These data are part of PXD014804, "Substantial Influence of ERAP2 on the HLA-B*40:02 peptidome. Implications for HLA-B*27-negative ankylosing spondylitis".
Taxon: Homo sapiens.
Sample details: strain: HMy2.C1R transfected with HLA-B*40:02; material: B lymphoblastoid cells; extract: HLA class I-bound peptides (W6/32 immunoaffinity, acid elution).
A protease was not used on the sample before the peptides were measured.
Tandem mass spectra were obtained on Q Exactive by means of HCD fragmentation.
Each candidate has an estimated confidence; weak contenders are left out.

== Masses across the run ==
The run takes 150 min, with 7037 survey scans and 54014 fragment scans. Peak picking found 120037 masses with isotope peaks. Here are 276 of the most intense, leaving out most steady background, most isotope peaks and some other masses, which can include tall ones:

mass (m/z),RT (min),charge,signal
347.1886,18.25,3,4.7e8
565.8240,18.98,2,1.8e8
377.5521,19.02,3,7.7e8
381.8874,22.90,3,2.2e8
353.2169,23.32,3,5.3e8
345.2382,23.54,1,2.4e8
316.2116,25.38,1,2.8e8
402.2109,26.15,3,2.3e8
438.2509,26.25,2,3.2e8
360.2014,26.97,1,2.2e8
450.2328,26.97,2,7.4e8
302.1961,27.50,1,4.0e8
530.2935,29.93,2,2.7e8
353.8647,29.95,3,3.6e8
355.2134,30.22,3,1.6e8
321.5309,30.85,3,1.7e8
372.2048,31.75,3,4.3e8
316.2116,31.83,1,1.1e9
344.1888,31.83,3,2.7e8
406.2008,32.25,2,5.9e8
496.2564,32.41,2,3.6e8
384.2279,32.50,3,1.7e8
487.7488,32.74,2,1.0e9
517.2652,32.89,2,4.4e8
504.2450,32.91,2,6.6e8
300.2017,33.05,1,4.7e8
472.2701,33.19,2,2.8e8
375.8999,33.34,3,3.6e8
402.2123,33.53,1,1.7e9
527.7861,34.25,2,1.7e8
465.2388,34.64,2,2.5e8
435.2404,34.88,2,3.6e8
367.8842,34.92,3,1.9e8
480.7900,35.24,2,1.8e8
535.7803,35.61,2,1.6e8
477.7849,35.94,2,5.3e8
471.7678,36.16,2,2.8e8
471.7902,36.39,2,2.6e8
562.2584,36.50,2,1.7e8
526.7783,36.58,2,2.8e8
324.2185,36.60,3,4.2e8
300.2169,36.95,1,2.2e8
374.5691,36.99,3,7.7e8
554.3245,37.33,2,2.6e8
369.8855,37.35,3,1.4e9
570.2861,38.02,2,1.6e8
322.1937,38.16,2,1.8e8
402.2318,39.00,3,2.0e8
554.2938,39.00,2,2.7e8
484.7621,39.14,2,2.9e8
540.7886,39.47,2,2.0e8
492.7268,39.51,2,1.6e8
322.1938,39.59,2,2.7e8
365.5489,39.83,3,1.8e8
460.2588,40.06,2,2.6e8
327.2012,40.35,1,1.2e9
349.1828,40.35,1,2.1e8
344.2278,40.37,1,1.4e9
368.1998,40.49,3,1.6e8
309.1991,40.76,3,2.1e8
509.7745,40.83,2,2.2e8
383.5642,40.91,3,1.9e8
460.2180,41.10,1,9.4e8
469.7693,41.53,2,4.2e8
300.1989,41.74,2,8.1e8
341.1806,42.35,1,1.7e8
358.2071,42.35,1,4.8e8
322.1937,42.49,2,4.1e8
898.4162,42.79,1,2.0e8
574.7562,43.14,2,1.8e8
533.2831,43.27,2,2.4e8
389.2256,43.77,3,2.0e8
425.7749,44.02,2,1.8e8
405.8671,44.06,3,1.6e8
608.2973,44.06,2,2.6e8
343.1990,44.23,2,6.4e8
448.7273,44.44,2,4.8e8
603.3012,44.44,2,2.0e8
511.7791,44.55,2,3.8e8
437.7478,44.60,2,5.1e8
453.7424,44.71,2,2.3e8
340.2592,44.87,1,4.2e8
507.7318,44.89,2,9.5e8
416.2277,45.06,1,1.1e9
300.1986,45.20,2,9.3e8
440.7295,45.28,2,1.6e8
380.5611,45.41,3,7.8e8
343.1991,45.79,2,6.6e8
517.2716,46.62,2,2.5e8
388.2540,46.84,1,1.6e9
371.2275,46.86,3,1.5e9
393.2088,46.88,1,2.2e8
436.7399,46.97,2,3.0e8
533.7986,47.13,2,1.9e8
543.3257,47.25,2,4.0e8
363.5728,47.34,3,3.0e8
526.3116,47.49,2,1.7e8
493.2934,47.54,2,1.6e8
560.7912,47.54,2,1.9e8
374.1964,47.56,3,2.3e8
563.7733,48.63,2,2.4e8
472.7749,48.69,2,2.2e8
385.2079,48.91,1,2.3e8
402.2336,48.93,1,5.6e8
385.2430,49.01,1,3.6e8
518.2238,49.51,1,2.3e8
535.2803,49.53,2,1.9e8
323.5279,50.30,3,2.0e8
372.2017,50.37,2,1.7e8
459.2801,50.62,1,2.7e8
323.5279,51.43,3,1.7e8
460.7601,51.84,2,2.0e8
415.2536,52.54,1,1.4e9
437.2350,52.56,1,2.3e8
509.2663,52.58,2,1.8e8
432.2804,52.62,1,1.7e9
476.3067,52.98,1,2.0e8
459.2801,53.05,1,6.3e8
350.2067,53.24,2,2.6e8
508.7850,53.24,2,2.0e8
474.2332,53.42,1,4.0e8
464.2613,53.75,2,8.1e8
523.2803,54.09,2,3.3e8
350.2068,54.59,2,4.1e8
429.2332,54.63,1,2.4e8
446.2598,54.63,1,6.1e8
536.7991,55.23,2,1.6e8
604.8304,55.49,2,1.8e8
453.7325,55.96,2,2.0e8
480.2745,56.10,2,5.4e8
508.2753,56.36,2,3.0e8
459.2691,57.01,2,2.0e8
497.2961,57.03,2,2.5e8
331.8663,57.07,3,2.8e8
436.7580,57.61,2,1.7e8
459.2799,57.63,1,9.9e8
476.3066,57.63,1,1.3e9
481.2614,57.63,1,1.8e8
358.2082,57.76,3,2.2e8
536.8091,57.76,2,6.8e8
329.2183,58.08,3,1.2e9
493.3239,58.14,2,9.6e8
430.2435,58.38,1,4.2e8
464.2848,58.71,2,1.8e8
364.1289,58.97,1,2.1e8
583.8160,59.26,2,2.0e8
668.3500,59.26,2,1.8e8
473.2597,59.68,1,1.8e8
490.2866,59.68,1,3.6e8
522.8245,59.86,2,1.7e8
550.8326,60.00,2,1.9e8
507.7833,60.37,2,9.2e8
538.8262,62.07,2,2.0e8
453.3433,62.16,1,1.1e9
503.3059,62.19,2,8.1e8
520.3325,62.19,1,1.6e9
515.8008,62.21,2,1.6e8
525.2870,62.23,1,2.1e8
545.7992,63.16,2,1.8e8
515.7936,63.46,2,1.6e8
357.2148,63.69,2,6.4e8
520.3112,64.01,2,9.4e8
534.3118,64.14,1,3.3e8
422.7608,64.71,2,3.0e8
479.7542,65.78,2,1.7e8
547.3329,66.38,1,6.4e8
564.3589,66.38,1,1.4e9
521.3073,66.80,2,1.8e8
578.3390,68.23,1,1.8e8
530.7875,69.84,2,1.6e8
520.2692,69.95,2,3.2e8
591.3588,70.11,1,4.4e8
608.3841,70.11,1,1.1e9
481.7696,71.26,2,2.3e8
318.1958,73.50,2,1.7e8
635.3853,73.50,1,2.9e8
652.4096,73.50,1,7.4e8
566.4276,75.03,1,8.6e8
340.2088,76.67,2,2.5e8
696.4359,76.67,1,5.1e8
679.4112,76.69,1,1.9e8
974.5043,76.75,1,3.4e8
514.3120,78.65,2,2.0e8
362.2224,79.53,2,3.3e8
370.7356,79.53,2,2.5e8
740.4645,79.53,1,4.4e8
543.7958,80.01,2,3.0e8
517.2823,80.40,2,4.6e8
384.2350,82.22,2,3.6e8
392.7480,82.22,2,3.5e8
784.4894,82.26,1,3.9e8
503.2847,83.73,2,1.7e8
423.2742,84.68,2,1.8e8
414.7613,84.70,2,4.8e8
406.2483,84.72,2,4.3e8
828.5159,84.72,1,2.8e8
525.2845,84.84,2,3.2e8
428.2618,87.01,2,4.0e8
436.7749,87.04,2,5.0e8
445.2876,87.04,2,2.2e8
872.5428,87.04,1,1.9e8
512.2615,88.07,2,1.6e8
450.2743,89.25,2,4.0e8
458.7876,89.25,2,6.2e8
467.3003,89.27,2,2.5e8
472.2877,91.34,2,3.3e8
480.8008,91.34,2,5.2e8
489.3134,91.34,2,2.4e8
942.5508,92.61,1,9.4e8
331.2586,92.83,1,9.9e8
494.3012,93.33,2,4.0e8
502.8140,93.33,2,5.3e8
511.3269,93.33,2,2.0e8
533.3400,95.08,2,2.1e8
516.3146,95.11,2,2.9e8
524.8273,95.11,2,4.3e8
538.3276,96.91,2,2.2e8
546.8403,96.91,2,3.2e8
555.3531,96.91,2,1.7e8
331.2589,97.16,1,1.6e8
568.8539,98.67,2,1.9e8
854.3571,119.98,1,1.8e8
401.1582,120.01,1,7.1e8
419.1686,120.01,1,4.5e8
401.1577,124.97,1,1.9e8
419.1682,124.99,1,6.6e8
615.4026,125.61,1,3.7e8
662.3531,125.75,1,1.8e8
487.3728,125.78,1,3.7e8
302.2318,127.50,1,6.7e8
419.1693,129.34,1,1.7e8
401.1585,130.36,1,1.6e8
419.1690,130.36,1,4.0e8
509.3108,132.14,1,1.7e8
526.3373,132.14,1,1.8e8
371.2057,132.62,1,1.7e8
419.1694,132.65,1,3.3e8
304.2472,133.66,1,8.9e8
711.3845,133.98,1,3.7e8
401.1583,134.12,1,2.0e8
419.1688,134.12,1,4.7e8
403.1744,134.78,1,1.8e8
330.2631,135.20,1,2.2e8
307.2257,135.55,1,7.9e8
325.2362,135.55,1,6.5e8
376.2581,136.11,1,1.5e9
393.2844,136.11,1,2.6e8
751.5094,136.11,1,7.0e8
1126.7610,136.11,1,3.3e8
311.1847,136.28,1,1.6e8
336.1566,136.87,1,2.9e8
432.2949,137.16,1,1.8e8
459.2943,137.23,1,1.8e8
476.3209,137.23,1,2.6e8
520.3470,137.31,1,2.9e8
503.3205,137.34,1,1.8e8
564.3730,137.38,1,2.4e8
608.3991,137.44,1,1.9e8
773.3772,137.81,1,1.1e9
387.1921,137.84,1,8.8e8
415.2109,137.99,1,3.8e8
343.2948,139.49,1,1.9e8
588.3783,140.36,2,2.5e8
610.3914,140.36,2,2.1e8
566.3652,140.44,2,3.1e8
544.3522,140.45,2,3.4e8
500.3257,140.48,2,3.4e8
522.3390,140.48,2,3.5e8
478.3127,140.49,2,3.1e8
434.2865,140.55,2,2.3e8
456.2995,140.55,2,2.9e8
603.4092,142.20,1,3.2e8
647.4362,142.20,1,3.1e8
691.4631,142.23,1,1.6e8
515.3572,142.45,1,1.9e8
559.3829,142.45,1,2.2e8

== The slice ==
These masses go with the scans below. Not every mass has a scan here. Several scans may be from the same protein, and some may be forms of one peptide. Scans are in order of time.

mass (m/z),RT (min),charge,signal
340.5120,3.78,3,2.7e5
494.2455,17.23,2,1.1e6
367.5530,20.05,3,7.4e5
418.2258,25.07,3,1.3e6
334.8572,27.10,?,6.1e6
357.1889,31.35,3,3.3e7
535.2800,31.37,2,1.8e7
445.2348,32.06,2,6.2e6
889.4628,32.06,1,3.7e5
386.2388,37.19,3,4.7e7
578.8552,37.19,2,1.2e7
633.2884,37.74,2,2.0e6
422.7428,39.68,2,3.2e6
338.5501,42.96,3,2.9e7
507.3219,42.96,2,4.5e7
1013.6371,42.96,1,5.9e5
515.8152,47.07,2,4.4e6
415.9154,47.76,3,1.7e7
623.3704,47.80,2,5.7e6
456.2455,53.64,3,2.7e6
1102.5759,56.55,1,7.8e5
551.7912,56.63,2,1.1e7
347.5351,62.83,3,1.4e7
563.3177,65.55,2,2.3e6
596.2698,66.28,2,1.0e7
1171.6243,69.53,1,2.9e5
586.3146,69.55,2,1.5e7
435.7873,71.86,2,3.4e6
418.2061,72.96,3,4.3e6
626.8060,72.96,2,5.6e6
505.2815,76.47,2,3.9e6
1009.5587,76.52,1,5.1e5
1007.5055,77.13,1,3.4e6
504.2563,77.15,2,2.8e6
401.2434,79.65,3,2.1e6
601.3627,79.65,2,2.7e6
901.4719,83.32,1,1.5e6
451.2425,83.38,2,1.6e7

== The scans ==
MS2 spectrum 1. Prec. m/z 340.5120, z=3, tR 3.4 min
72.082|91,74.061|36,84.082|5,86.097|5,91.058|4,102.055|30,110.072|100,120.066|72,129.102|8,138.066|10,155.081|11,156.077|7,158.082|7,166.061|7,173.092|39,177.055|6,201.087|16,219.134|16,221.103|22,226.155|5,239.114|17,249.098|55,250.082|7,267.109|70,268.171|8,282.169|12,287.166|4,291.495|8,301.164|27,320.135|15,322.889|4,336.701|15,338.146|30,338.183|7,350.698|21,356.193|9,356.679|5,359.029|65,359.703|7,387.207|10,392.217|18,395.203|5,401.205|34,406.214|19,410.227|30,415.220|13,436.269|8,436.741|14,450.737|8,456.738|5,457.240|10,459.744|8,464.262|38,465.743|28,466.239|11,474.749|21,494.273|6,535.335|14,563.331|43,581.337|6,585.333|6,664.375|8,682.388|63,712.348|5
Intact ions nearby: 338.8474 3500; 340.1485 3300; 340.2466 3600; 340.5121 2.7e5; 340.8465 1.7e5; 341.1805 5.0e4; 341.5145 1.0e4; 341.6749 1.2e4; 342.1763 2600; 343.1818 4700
Peak identities: none made
Rank 1: unassigned

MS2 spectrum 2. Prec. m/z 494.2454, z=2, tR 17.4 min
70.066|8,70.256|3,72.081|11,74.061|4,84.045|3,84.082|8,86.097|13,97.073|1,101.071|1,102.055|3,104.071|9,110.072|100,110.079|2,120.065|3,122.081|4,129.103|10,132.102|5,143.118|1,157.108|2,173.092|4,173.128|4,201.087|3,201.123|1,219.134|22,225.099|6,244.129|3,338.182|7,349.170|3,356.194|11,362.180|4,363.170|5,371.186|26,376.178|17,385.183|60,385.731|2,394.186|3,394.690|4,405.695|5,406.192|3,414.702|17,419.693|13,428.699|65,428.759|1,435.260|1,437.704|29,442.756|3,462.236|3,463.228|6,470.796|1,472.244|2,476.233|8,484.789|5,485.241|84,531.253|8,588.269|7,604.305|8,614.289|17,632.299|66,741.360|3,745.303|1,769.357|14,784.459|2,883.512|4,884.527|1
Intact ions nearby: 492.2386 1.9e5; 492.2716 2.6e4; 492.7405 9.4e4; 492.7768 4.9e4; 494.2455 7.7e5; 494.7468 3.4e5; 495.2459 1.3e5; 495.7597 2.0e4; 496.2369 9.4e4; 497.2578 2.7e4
Peak identities:
immonium H 110.07
precursor-H2O(2+) 485.24
b6 632.30
b8(2+) 428.70
b7(2+) 385.18
y2 219.13
b7-H2O(2+) 376.18
b6-H2O 614.29
b7 769.36
b8-H2O(2+) 419.69
immonium L/I 86.10
y3 356.19
b5 531.25
a6 604.31
y3-H2O 338.18
int. HS 225.10
y1 132.10
immonium T 74.06
int. AT 173.09
immonium E-H2O 84.05
immonium E 102.06
a7 741.36
y2-H2O 201.12
Rank 1: RESSATHSL - 0.95
Source protein: Little elongation complex subunit 1 (ICE1, Q9Y2F5)

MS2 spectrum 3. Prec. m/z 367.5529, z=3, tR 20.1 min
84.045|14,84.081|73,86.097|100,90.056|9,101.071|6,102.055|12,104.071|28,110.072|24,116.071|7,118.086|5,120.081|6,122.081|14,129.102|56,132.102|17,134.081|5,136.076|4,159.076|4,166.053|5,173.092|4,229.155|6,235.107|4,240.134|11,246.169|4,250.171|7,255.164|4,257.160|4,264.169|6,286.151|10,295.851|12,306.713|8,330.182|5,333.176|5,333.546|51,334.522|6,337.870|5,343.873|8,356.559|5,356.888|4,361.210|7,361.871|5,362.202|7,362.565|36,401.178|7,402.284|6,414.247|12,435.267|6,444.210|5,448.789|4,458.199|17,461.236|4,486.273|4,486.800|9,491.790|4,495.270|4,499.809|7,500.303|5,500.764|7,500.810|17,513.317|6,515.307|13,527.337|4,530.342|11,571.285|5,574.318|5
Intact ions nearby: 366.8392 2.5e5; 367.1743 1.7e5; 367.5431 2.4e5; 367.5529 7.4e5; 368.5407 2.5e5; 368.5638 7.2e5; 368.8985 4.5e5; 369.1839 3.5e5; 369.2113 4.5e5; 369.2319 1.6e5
Peak identities:
immonium L/I 86.10
immonium K-NH3 84.08
immonium E-H2O 84.05
b3 414.25
immonium E 102.06
b2 286.15
y1 90.06
immonium Q 101.07
b4(2+) 264.17
y4-NH3 444.21
y5 574.32
y3 333.18
b4 527.34
b7(2+) 448.79
b4-H2O(2+) 255.16
y4 461.24
Rank 1: REKLLQKDA - 0.99
Source protein: Polymerase delta-interacting protein 3 (POLDIP3, Q9BY77)

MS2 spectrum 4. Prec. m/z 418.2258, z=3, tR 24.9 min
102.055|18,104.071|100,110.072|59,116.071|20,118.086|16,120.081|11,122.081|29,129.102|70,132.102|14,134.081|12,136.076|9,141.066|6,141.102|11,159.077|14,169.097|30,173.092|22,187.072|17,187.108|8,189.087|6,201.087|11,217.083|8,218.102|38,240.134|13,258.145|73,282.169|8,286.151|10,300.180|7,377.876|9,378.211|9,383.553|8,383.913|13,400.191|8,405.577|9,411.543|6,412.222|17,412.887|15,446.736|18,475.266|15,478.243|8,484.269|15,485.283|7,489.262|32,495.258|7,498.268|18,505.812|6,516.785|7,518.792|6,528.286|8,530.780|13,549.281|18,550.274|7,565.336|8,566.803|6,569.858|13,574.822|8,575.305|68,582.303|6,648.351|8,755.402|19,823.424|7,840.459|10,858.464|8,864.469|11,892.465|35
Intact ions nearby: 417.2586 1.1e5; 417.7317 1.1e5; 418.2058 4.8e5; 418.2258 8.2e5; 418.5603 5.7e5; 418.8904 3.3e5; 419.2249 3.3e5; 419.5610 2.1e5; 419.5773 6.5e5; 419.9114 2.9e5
Peak identities: none made
Rank 1: no reliable match

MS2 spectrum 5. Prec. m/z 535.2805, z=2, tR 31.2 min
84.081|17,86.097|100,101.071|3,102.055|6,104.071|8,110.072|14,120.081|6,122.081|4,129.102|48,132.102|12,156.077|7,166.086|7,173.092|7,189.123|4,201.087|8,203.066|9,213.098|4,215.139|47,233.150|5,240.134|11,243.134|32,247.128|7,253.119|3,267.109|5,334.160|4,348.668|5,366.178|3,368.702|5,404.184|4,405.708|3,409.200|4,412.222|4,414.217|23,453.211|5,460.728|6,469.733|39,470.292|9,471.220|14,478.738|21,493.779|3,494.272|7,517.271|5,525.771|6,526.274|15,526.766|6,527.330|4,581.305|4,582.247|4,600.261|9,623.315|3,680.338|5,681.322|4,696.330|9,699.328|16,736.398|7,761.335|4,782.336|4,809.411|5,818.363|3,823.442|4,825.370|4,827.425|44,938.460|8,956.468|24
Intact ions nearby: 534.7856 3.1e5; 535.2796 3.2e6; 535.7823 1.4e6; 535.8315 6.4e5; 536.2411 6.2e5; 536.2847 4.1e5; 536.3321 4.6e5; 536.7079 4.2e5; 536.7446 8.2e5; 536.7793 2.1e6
Peak identities:
immonium L/I 86.10
a2 215.14
y7 827.43
b8(2+) 469.73
b2 243.13
y8 956.47
y7(2+) 414.22
y8(2+) 478.74
immonium K-NH3 84.08
y6 699.33
precursor-H2O(2+) 526.27
y4 471.22
immonium H 110.07
y1 132.10
y5 600.26
int. SD 203.07
b8 938.46
b6 736.40
int. KVEH 494.27
y2 247.13
immonium E 102.06
precursor-NH3(2+) 526.77
b8-H2O(2+) 460.73
y7-H2O 809.41
y4-H2O 453.21
int. EH 267.11
b6(2+) 368.70
y6-H2O 681.32
b7(2+) 412.22
y3 334.16
y5-H2O 582.25
y7-NH3(2+) 405.71
int. VEH 366.18
Rank 1: IEKVEHSDL - 0.99
Source protein: Beta-2-microglobulin (B2M, P61769)

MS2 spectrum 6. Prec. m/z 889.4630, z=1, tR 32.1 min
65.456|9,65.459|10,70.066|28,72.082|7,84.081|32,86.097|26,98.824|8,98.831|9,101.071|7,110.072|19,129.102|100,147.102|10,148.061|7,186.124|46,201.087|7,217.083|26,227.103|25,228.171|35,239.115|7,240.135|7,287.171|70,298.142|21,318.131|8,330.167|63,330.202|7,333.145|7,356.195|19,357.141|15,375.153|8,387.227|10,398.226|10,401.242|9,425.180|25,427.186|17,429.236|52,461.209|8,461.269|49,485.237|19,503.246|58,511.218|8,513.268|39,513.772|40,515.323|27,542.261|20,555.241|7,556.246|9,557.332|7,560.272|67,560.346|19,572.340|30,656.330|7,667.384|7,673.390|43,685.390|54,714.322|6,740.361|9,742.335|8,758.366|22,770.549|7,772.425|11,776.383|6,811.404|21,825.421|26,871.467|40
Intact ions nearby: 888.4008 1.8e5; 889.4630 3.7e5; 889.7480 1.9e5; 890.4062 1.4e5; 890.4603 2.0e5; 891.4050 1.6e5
Peak identities:
int. TGK 287.17
b6 560.27
b5 503.25
y7 673.39
precursor-H2O 871.47
immonium K-NH3 84.08
y6 572.34
immonium P 70.07
y5 515.32
b2 217.08
immonium L/I 86.10
b8 758.37
b6-H2O 542.26
b5-H2O 485.24
b4-H2O 357.14
y4 387.23
b8-H2O 740.36
b3 318.13
b4 375.15
y3 330.20
Rank 1: SETGKGPTL - 0.99
Source protein: Putative Polycomb group protein ASXL2 (ASXL2, Q76L83)

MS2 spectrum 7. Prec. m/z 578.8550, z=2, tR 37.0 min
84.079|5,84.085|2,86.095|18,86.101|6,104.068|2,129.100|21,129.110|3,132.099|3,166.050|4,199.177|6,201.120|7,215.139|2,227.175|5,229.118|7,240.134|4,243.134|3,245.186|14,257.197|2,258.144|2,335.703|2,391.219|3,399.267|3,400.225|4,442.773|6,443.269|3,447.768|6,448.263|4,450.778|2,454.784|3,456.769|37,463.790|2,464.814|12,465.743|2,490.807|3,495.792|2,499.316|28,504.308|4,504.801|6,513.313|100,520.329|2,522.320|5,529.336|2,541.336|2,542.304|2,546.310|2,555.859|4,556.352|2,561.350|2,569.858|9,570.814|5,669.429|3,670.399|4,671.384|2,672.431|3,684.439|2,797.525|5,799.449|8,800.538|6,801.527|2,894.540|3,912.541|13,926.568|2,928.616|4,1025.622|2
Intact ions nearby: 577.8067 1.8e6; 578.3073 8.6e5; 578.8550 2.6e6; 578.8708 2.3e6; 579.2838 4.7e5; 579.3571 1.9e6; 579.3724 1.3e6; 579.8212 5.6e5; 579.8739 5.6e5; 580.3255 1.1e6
Peak identities:
b8(2+) 513.31
b7(2+) 456.77
immonium L/I 86.10
y2 245.19
b7 912.54
precursor-H2O(2+) 569.86
b6 799.45
b7-H2O(2+) 447.77
b8-NH3(2+) 504.80
y2-H2O 227.18
b5 670.40
b8-H2O(2+) 504.31
b6(2+) 400.23
int. EK-H2O 240.13
b6-H2O(2+) 391.22
int. EL 243.13
int. EL-CO 215.14
b5(2+) 335.70
b4 542.30
int. EK 258.14
b8 1025.62
Rank 1: REKQKELIL - 0.99
Source protein: RUN domain-containing protein 1 (RUNDC1, Q96C34)

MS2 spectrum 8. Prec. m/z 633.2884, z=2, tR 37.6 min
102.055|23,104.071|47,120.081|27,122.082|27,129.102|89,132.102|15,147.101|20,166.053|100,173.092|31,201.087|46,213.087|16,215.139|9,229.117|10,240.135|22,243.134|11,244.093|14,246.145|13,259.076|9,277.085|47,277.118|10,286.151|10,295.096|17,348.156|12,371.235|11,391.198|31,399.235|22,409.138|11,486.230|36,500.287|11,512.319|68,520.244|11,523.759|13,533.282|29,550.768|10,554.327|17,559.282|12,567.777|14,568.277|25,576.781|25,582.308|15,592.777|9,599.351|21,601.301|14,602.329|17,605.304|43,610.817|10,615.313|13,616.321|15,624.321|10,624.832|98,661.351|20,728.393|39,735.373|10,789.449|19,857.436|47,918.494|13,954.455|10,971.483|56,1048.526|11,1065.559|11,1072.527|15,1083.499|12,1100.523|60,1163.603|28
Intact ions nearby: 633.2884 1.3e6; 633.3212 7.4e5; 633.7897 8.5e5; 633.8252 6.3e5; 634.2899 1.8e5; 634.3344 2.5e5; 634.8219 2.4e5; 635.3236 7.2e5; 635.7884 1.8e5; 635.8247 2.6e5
Peak identities:
y1 166.05
b4 512.32
b9 1100.52
b8 971.48
y2-H2O 277.09
b7 857.44
b6 728.39
immonium E 102.06
b3 399.24
b5 599.35
y2 295.10
a9 1072.53
b9-NH3 1083.50
y3 409.14
b8-NH3 954.46
b2 286.15
b9(2+) 550.77
Rank 1: REILSEENEM(ox) - 0.99
Source protein: Long-chain-fatty-acid--CoA ligase 4 (ACSL4, O60488)
Probable co-eluting peptide: AEFEKSAKENL, 2+, precursor 633.32. Ions: y1 132.10, b2 201.09, y2 246.15, b3 348.16, y6 661.35, y7 789.45, y8 918.49, y9 1065.56

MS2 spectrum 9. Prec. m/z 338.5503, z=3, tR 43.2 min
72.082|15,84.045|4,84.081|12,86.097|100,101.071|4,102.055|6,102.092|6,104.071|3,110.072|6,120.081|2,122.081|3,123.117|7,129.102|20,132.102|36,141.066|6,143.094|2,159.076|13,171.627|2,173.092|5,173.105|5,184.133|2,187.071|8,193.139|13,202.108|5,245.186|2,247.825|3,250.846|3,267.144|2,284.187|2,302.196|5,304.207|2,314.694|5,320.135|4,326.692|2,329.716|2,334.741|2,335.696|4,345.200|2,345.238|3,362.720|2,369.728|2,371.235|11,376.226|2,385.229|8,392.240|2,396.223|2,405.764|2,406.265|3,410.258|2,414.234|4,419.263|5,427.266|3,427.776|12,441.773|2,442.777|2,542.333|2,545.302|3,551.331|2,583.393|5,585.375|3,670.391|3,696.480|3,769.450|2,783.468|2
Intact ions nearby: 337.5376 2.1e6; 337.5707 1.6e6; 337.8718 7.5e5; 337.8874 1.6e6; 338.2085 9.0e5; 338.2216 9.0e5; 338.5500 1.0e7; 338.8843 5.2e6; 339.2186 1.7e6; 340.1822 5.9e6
Peak identities:
immonium L/I 86.10
y1 132.10
immonium V 72.08
a2 159.08
immonium K-NH3 84.08
b2 187.07
b7(2+) 385.23
immonium E 102.06
y5-NH3 583.39
b4 414.23
immonium Q 101.07
immonium E-H2O 84.05
b6(2+) 335.70
b6 670.39
b7 769.45
b7-H2O(2+) 376.23
b5 542.33
y2 245.19
b6-H2O(2+) 326.69
b4-H2O 396.22
b8(2+) 441.77
Rank 1: GEKVKQVLL - 0.99
Source protein: Flotillin-2 (FLOT2, Q14254)

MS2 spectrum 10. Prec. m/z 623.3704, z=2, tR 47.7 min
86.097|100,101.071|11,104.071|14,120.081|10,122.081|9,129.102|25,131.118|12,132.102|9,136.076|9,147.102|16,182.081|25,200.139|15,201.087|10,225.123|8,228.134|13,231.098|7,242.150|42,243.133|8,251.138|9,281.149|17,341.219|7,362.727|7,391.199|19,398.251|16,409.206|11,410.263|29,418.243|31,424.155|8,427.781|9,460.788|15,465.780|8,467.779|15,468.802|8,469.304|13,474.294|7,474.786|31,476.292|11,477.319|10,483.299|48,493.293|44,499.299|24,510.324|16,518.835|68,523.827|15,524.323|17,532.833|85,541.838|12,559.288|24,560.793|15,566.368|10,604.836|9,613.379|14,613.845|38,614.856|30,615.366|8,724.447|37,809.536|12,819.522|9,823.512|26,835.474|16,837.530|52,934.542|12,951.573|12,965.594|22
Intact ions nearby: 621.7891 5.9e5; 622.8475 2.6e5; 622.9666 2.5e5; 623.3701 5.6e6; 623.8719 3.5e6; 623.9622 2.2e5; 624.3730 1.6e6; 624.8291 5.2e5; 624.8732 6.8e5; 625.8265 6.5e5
Peak identities:
immonium L/I 86.10
b9(2+) 532.83
b7 837.53
b8(2+) 483.30
b2 242.15
b6 724.45
b8-NH3(2+) 474.79
precursor-NH3(2+) 614.86
b7-H2O(2+) 410.26
y1 182.08
b4 499.30
b8 965.59
y3-H2O 391.20
y2 281.15
b9-NH3(2+) 524.32
b3 398.25
int. QV-CO 200.14
b9-H2O(2+) 523.83
int. QV 228.13
a7 809.54
immonium Q 101.07
y3 409.21
int. PKIQV 566.37
b7-H2O 819.52
immonium Y 136.08
b2-NH3 225.12
int. IQV 341.22
b6(2+) 362.73
b8-H2O(2+) 474.29
Rank 1: IQRTPKIQVY - 0.95
Source protein: Beta-2-microglobulin (B2M, P61769)

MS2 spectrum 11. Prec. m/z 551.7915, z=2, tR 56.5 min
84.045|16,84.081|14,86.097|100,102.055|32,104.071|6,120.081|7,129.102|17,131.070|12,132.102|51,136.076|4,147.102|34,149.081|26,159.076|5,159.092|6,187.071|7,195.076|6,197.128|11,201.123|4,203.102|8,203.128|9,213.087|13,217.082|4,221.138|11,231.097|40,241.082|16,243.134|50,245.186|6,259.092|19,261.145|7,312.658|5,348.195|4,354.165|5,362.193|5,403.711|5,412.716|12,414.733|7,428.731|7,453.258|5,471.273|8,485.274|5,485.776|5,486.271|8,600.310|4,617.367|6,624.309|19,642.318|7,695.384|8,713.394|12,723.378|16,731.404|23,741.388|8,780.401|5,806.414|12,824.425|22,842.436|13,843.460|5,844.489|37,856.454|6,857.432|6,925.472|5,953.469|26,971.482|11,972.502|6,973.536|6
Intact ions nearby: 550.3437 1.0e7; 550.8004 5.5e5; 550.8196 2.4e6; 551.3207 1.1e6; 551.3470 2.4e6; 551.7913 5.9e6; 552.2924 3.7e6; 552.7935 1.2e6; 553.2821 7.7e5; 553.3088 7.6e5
Peak identities:
immonium L/I 86.10
y1 132.10
y2-H2O 243.13
a2 231.10
y7 844.49
a1 102.06
b8-H2O 953.47
y6 731.40
b7-H2O 824.43
b2 259.09
b5-H2O 624.31
immonium E-H2O 84.05
b6-H2O 723.38
b2-H2O 241.08
b7 842.44
b7-H2O(2+) 412.72
y6-H2O 713.39
b8 971.48
int. RVTE 486.27
b6 741.39
b5 642.32
y2 261.15
y5 617.37
y8 973.54
b5-H2O(2+) 312.66
b3-H2O 354.17
y3 362.19
int. VT 201.12
Rank 1: EELNRVTEL - 0.99
Source protein: Kinesin-like protein KIF11 (KIF11, P52732)

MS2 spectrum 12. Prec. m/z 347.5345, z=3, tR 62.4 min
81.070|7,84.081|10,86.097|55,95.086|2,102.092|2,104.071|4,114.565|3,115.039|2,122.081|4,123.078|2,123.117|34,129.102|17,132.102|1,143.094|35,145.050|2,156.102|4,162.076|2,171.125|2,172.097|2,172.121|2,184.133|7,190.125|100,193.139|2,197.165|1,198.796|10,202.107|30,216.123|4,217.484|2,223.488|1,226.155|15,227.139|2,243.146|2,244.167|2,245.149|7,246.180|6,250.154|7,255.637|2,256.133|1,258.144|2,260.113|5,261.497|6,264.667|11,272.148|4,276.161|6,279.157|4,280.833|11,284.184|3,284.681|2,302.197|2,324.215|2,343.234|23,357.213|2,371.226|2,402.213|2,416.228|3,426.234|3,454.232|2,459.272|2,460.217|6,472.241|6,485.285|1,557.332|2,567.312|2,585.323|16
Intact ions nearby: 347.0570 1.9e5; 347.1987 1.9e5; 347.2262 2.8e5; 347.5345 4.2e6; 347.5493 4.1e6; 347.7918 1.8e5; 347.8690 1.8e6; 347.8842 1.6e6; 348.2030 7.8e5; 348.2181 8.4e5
Peak identities: none made
Rank 1: unknown

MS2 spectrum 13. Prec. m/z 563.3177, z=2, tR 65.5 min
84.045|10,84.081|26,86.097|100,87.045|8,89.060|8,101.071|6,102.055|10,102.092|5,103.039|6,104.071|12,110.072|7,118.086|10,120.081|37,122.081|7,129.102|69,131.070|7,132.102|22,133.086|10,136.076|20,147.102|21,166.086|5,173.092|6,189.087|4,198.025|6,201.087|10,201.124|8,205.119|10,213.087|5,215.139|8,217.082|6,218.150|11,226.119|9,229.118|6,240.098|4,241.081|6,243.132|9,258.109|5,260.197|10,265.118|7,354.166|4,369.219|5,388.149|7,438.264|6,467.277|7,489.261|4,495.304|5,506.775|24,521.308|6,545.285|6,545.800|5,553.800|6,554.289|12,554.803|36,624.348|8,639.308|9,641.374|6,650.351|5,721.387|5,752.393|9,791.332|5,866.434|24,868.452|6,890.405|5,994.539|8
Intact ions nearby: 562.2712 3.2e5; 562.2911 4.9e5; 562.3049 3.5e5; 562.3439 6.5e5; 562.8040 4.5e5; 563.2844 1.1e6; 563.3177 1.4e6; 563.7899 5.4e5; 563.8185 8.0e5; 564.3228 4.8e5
Peak identities:
immonium L/I 86.10
precursor-NH3(2+) 554.80
immonium K-NH3 84.08
b7 866.43
y1 132.10
y2 260.20
immonium E 102.06
a1 84.05
b6 752.39
b5 639.31
b8 994.54
b2 241.08
immonium Q 101.07
a2 213.09
b8-NH3(2+) 489.26
b3 354.17
Rank 1: (pyro)-QEIERLNKL - 0.98
Source protein: Voltage-gated hydrogen channel 1 (HVCN1, Q96D96)

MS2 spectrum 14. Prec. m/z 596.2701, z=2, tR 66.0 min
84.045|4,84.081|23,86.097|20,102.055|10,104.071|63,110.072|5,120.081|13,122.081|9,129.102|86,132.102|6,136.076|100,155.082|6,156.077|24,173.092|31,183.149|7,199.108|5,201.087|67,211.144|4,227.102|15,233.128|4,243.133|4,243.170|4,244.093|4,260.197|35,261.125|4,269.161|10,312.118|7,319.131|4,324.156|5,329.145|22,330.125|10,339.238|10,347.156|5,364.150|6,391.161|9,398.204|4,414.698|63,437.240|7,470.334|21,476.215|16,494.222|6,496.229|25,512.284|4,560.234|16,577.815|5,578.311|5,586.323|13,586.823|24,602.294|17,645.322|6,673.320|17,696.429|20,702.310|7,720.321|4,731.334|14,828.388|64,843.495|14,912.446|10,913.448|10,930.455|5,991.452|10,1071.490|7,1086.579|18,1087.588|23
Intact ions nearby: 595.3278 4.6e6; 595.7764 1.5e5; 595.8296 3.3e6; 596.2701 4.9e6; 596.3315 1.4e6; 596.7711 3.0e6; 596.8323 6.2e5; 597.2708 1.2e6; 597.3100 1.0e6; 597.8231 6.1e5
Peak identities:
immonium Y 136.08
b2 201.09
y7 828.39
y7(2+) 414.70
a2 173.09
y8(2+) 496.23
y1 156.08
immonium L/I 86.10
int. PEGFEI 673.32
y5 602.29
int. PEGFE 560.23
int. PE 227.10
y6 731.33
immonium F 120.08
y2 269.16
y8 991.45
immonium E 102.06
b3 364.15
immonium H 110.07
int. PE-CO 199.11
int. EI 243.13
immonium E-H2O 84.05
int. YP 261.13
y3 398.20
int. YP-CO 233.13
Rank 1: AEYPEGFEIH - 0.99
Source protein: Long-chain-fatty-acid--CoA ligase 4 (ACSL4, O60488)

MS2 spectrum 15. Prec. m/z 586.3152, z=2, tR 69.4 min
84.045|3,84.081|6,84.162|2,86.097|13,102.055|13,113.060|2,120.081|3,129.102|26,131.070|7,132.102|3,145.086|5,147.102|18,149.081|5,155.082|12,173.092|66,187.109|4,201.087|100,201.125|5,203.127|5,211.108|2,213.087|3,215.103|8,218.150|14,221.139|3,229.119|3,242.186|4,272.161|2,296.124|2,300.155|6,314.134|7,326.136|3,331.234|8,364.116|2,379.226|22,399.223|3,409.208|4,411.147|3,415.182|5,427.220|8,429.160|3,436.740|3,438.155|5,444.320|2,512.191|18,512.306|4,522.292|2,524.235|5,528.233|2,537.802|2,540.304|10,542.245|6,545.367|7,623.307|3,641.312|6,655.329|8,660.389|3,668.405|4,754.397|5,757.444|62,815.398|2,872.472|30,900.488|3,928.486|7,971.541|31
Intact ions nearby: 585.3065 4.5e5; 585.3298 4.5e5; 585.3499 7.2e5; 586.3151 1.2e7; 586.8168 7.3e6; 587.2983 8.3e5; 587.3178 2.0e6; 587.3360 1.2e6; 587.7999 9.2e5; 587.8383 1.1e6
Peak identities:
b2 201.09
a2 173.09
y7 757.44
y9 971.54
y8 872.47
y7(2+) 379.23
y2 218.15
immonium L/I 86.10
immonium E 102.06
int. PDTIL 540.30
int. PDTI 427.22
int. VD 215.10
y3 331.23
y5 545.37
int. PDT 314.13
immonium K-NH3 84.08
b3 300.16
y2-NH3 201.13
b4 415.18
int. LK 242.19
int. VD-CO 187.11
int. DPDT 429.16
y6 660.39
int. EV 229.12
int. DP 213.09
immonium E-H2O 84.05
y8(2+) 436.74
y4 444.32
int. PDT-H2O 296.12
a3 272.16
int. EV-H2O 211.11
Rank 1: AEVDPDTILKA - 0.99
Source protein: Polymerase delta-interacting protein 3 (POLDIP3, Q9BY77)

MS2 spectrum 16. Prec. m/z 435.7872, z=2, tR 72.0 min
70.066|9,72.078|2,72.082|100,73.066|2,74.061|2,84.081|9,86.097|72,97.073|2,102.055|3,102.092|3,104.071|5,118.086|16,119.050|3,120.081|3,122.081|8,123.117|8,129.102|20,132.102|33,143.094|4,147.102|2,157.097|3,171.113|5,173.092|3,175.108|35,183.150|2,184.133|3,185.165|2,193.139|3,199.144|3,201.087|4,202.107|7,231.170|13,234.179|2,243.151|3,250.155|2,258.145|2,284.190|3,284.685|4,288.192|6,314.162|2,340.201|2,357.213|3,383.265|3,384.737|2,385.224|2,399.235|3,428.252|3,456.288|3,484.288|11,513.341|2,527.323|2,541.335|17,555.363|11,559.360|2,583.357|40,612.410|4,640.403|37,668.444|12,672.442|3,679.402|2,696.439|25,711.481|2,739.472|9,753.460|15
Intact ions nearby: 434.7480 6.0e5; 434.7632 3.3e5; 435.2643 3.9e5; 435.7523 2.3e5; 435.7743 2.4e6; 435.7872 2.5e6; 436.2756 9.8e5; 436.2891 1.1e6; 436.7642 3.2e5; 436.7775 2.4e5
Peak identities:
immonium V 72.08
immonium L/I 86.10
b6 640.40
y1 132.10
b5 541.34
y2 231.17
immonium K-NH3 84.08
b7 739.47
int. VA 171.11
a6 612.41
b3 357.21
int. VV 199.14
int. VAIV 383.27
b4 428.25
immonium E 102.06
a7 711.48
a5 513.34
b2 258.15
Rank 1: KEVAIVVL - 0.99
Source protein: NF-kappa-B inhibitor-interacting Ras-like protein 1 (NKIRAS1, Q9NYS0)

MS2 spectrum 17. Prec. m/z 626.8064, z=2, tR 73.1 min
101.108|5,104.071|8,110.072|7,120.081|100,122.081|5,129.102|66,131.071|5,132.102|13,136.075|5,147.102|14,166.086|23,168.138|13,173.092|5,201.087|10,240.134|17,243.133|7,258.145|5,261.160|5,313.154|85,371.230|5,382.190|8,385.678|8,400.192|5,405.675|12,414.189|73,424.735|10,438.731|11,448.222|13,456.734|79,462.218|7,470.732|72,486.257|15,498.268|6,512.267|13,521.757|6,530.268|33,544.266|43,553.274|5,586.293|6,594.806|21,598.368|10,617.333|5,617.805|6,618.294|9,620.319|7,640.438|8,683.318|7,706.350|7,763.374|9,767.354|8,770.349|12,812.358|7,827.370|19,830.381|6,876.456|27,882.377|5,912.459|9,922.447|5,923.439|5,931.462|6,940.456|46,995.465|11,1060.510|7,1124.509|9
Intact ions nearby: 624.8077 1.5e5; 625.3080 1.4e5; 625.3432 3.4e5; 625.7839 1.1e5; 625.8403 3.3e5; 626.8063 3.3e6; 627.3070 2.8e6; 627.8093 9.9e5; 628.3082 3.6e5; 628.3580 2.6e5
Peak identities:
immonium F 120.08
y2 313.15
b7(2+) 414.19
b8(2+) 470.73
b8 940.46
b9(2+) 544.27
b8-CH4SO 876.46
y1 166.09
precursor-CH4SO(2+) 594.81
b7 827.37
b2-H2O 240.13
b4 486.26
b6 770.35
b7-NH3(2+) 405.68
y8 995.47
b7-CH4SO 763.37
y9 1124.51
precursor-NH3(2+) 618.29
a8 912.46
y6 767.35
b6(2+) 385.68
int. EL 243.13
b8-NH3(2+) 462.22
y5 620.32
immonium H 110.07
y9-CH4SO 1060.51
b6-CH4SO 706.35
y8-CH4SO 931.46
precursor-H2O(2+) 617.81
int. IF 261.16
y7 882.38
b3 371.23
a1 101.11
b2 258.15
b8-H2O 922.45
Rank 1: KELDM(ox)HGIFF - 0.99
Source protein: Toll-like receptor 9 (TLR9, Q9NR96)

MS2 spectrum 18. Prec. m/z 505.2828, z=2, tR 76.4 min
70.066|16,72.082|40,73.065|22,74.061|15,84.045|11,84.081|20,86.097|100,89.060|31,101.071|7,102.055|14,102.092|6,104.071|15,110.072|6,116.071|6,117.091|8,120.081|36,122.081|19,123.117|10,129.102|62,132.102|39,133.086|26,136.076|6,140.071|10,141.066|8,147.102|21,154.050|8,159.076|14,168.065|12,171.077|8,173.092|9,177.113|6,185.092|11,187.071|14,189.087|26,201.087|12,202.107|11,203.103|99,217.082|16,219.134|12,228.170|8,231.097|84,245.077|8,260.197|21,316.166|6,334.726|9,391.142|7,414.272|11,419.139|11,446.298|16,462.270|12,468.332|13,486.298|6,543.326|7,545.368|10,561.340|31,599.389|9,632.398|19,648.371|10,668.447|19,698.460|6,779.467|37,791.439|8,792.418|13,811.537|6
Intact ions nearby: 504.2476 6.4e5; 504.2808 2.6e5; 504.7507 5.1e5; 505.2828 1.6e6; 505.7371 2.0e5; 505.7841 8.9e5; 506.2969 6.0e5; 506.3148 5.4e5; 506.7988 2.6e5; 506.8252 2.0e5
Peak identities:
immonium L/I 86.10
a2 203.10
b2 231.10
immonium V 72.08
y1 132.10
y7 779.47
immonium F 120.08
immonium K-NH3 84.08
y6 632.40
y4 446.30
a1 74.06
immonium E 102.06
y2 219.13
int. FSVK 462.27
int. SVKV 414.27
immonium E-H2O 84.05
y5 545.37
int. VK 228.17
Rank 1: TEFSVKVSL - 0.99
Source protein: Kinesin-like protein KIF11 (KIF11, P52732)

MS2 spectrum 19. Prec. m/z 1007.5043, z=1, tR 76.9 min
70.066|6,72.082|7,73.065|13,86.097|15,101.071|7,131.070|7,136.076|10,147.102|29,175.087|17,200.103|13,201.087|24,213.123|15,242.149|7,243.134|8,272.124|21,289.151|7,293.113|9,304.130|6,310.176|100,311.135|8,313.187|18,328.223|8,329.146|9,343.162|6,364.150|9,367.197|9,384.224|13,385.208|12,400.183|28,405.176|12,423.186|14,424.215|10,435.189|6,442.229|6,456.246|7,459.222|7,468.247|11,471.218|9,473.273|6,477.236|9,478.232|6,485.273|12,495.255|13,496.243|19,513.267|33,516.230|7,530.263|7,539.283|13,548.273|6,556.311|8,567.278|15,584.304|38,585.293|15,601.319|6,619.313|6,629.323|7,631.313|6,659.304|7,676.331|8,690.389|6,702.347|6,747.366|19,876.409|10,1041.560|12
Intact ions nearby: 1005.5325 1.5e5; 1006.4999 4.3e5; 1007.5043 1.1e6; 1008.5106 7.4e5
Peak identities:
b6 584.30
b5 513.27
b4 400.18
b2 201.09
b3 272.12
b5-NH3 496.24
b7 747.37
int. AQL 313.19
b6-NH3 567.28
immonium L/I 86.10
int. AQLA 384.22
a5 485.27
immonium Y 136.08
b8 876.41
int. EAQ 329.15
y4-H2O 477.24
int. AYE 364.15
a6 556.31
y2-H2O 243.13
int. EAQ-H2O 311.14
immonium Q 101.07
int. EAQL 442.23
Rank 1: AEAQLAYEL - 0.99
Source protein: Flotillin-2 (FLOT2, Q14254)

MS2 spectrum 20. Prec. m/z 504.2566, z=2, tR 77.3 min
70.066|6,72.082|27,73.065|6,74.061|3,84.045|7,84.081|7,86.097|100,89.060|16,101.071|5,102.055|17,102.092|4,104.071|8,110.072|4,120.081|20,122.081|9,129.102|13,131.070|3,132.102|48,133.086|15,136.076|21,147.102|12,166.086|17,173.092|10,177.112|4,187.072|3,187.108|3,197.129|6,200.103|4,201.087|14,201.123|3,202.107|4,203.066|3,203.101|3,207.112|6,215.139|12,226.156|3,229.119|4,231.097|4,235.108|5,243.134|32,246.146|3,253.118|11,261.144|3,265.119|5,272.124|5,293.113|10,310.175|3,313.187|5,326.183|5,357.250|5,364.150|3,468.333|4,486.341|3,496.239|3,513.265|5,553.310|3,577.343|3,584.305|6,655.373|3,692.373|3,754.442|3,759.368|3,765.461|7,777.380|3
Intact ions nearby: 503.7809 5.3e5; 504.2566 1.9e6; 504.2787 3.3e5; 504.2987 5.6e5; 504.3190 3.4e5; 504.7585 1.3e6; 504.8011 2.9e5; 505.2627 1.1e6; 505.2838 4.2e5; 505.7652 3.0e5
The same neutral mass as scan 19, at another charge and at about the same time. The peaks in common include that scan's b2, b3, b5 and b6.
Peak identities:
immonium L/I 86.10
y1 132.10
y2-H2O 243.13
immonium Y 136.08
immonium E 102.06
b2 201.09
a2 173.09
int. YE 293.11
immonium E-H2O 84.05
int. AY-CO 207.11
b6 584.31
b5 513.27
immonium Q 101.07
int. AY 235.11
b3 272.12
int. AQL 313.19
int. YE-CO 265.12
int. AQ 200.10
y2 261.14
b5-NH3 496.24
int. AYE 364.15
Rank 1: AEAQLAYEL - 0.99
Source protein: Flotillin-2 (FLOT2, Q14254)

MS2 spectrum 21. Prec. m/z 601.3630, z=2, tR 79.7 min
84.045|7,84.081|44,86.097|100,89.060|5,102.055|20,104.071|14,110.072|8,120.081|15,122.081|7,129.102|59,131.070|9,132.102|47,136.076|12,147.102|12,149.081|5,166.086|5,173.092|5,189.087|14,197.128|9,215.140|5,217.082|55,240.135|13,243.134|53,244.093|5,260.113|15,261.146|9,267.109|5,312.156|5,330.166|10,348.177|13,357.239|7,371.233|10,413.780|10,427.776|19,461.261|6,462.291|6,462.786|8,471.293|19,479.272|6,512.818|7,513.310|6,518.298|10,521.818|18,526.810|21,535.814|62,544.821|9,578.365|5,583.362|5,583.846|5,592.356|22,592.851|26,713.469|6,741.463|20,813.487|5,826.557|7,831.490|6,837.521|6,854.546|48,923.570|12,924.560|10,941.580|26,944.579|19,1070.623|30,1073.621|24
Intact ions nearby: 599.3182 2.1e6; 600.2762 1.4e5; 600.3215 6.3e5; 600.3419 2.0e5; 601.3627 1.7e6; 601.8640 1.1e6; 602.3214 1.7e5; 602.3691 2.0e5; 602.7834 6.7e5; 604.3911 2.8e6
Peak identities:
immonium L/I 86.10
b9(2+) 535.81
int. SE 217.08
y2-H2O 243.13
b7 854.55
y1 132.10
immonium K-NH3 84.08
b9 1070.62
precursor-NH3(2+) 592.85
b8 941.58
y9 1073.62
precursor-H2O(2+) 592.36
b9-H2O(2+) 526.81
b6 741.46
immonium E 102.06
b7(2+) 427.78
y8 944.58
b8(2+) 471.29
int. SE-CO 189.09
y3 348.18
b2-H2O 240.14
b8-H2O 923.57
y3-H2O 330.17
b3 371.23
b8-NH3 924.56
y2 261.15
int. TI-H2O 197.13
a7 826.56
immonium E-H2O 84.05
b7-NH3 837.52
y4 461.26
b8-H2O(2+) 462.29
a6 713.47
y7 831.49
y7-H2O 813.49
int. TI 215.14
Rank 1: KEIRTILSEL - 0.99
Source protein: COMM domain-containing protein 2 (COMMD2, Q86X83)

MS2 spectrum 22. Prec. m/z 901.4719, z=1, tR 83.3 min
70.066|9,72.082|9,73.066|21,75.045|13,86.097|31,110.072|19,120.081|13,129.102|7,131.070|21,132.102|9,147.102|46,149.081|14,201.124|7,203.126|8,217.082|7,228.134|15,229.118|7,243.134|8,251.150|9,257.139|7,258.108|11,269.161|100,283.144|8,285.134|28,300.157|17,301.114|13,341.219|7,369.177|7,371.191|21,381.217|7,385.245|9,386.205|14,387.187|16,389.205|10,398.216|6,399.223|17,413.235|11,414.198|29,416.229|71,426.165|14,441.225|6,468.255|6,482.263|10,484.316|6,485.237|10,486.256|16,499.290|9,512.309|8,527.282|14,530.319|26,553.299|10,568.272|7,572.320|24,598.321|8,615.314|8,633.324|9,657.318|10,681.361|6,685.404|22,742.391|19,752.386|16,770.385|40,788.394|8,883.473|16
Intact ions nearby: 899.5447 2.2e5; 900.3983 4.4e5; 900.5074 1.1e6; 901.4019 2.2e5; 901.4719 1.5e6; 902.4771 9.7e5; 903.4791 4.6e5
Peak identities:
y2 269.16
y3 416.23
b7 770.39
immonium L/I 86.10
int. FH 285.13
y5 572.32
y6 685.40
a7 742.39
immonium H 110.07
int. EIG 300.16
int. EIGV 399.22
precursor-H2O 883.47
b4 387.19
b5 486.26
immonium F 120.08
b6 633.32
y2-H2O 251.15
immonium V 72.08
y1 132.10
int. EI 243.13
b6-H2O 615.31
b4-H2O 369.18
int. FH-CO 257.14
b2 217.08
int. GVFH 441.23
y3-H2O 398.22
Rank 1: SEIGVFHL - 0.90
Source protein: SH3KBP1-binding protein 1 (SHKBP1, Q8TBC3)

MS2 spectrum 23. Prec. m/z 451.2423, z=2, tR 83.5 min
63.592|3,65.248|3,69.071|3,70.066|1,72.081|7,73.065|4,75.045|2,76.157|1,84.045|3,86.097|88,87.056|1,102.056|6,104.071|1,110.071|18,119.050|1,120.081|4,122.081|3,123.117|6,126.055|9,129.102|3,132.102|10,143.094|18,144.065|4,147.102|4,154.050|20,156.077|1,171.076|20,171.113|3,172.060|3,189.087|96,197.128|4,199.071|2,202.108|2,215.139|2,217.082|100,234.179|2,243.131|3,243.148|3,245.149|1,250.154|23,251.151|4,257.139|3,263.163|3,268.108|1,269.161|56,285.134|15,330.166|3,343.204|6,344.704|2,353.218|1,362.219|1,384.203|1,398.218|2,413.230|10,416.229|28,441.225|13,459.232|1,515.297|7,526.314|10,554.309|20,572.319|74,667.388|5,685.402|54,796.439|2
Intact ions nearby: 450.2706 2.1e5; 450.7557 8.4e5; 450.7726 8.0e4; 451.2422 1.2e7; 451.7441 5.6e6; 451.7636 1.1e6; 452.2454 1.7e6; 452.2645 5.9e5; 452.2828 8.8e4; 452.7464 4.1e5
Same neutral mass as scan 22, in a different charge state and at about the same time. Recurring here: that scan's b2, y1, y2, y3, y5 and y6.
Peak identities:
b2 217.08
a2 189.09
immonium L/I 86.10
y5 572.32
y2 269.16
y6 685.40
y3 416.23
immonium H 110.07
int. FH 285.13
int. GVFH 441.23
y1 132.10
y4 515.30
immonium V 72.08
y6(2+) 343.20
immonium E 102.06
y2-H2O 251.15
immonium F 120.08
int. FH-CO 257.14
int. EI 243.13
int. IG 171.11
b3 330.17
immonium E-H2O 84.05
int. EI-CO 215.14
b2-H2O 199.07
y3-H2O 398.22
y7-H2O 796.44
int. VFH 384.20
Rank 1: SEIGVFHL - 0.99
Source protein: SH3KBP1-binding protein 1 (SHKBP1, Q8TBC3)

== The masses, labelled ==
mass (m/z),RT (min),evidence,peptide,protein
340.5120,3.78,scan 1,no label,-
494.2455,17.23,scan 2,RESSATHSL,ICE1
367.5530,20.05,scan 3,REKLLQKDA,POLDIP3
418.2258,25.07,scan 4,no label,-
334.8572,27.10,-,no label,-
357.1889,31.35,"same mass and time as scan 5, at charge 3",IEKVEHSDL,B2M
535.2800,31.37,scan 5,IEKVEHSDL,B2M
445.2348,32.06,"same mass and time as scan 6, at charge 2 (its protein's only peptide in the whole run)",SETGKGPTL,ASXL2 (rests on one peptide)
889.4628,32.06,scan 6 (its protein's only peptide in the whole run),SETGKGPTL,ASXL2 (rests on one peptide)
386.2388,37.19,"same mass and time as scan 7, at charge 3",REKQKELIL,RUNDC1
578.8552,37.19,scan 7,REKQKELIL,RUNDC1
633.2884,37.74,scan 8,REILSEENEM(ox),ACSL4
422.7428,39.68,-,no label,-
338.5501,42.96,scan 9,GEKVKQVLL,FLOT2
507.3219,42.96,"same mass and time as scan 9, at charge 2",GEKVKQVLL,FLOT2
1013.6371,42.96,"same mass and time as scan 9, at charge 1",GEKVKQVLL,FLOT2
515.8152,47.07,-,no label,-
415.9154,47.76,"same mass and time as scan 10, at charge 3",IQRTPKIQVY,B2M
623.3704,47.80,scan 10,IQRTPKIQVY,B2M
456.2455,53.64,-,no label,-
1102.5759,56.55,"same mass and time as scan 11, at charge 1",EELNRVTEL,KIF11
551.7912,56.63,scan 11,EELNRVTEL,KIF11
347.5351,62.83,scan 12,no label,-
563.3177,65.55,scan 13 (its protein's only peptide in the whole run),(pyro)-QEIERLNKL,HVCN1 (rests on one peptide)
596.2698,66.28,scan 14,AEYPEGFEIH,ACSL4
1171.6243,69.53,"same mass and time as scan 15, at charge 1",AEVDPDTILKA,POLDIP3
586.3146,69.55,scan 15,AEVDPDTILKA,POLDIP3
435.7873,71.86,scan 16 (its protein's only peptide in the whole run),KEVAIVVL,NKIRAS1 (rests on one peptide)
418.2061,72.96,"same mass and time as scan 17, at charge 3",KELDM(ox)HGIFF,TLR9
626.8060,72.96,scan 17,KELDM(ox)HGIFF,TLR9
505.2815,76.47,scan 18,TEFSVKVSL,KIF11
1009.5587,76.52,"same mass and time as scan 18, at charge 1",TEFSVKVSL,KIF11
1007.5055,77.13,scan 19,AEAQLAYEL,FLOT2
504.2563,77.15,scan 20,AEAQLAYEL,FLOT2
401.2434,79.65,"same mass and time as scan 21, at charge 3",KEIRTILSEL,COMMD2
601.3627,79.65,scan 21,KEIRTILSEL,COMMD2
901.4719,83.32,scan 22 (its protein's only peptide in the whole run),SEIGVFHL,SHKBP1 (rests on one peptide)
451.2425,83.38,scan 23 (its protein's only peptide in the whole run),SEIGVFHL,SHKBP1 (rests on one peptide)

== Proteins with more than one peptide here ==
- Scans 3 and 15: 2 peptides of Polymerase delta-interacting protein 3 (POLDIP3, Q9BY77). These scans cover residues 75-83 and 391-401 of its 421 residues.
- Scans 5 and 10: 2 peptides of Beta-2-microglobulin (B2M, P61769). These scans cover residues 21-30 and 66-74 of its 119 residues.
- Scans 8 and 14: 2 peptides of Long-chain-fatty-acid--CoA ligase 4 (ACSL4, O60488). These scans cover residues 99-108 and 236-245 of its 711 residues.
- Scans 9, 19 and 20: 2 peptides of Flotillin-2 (FLOT2, Q14254). These scans cover residues 235-243 and 303-311 of its 428 residues.
- Scans 11 and 18: 2 peptides of Kinesin-like protein KIF11 (KIF11, P52732). These scans cover residues 152-160 and 431-439 of its 1056 residues.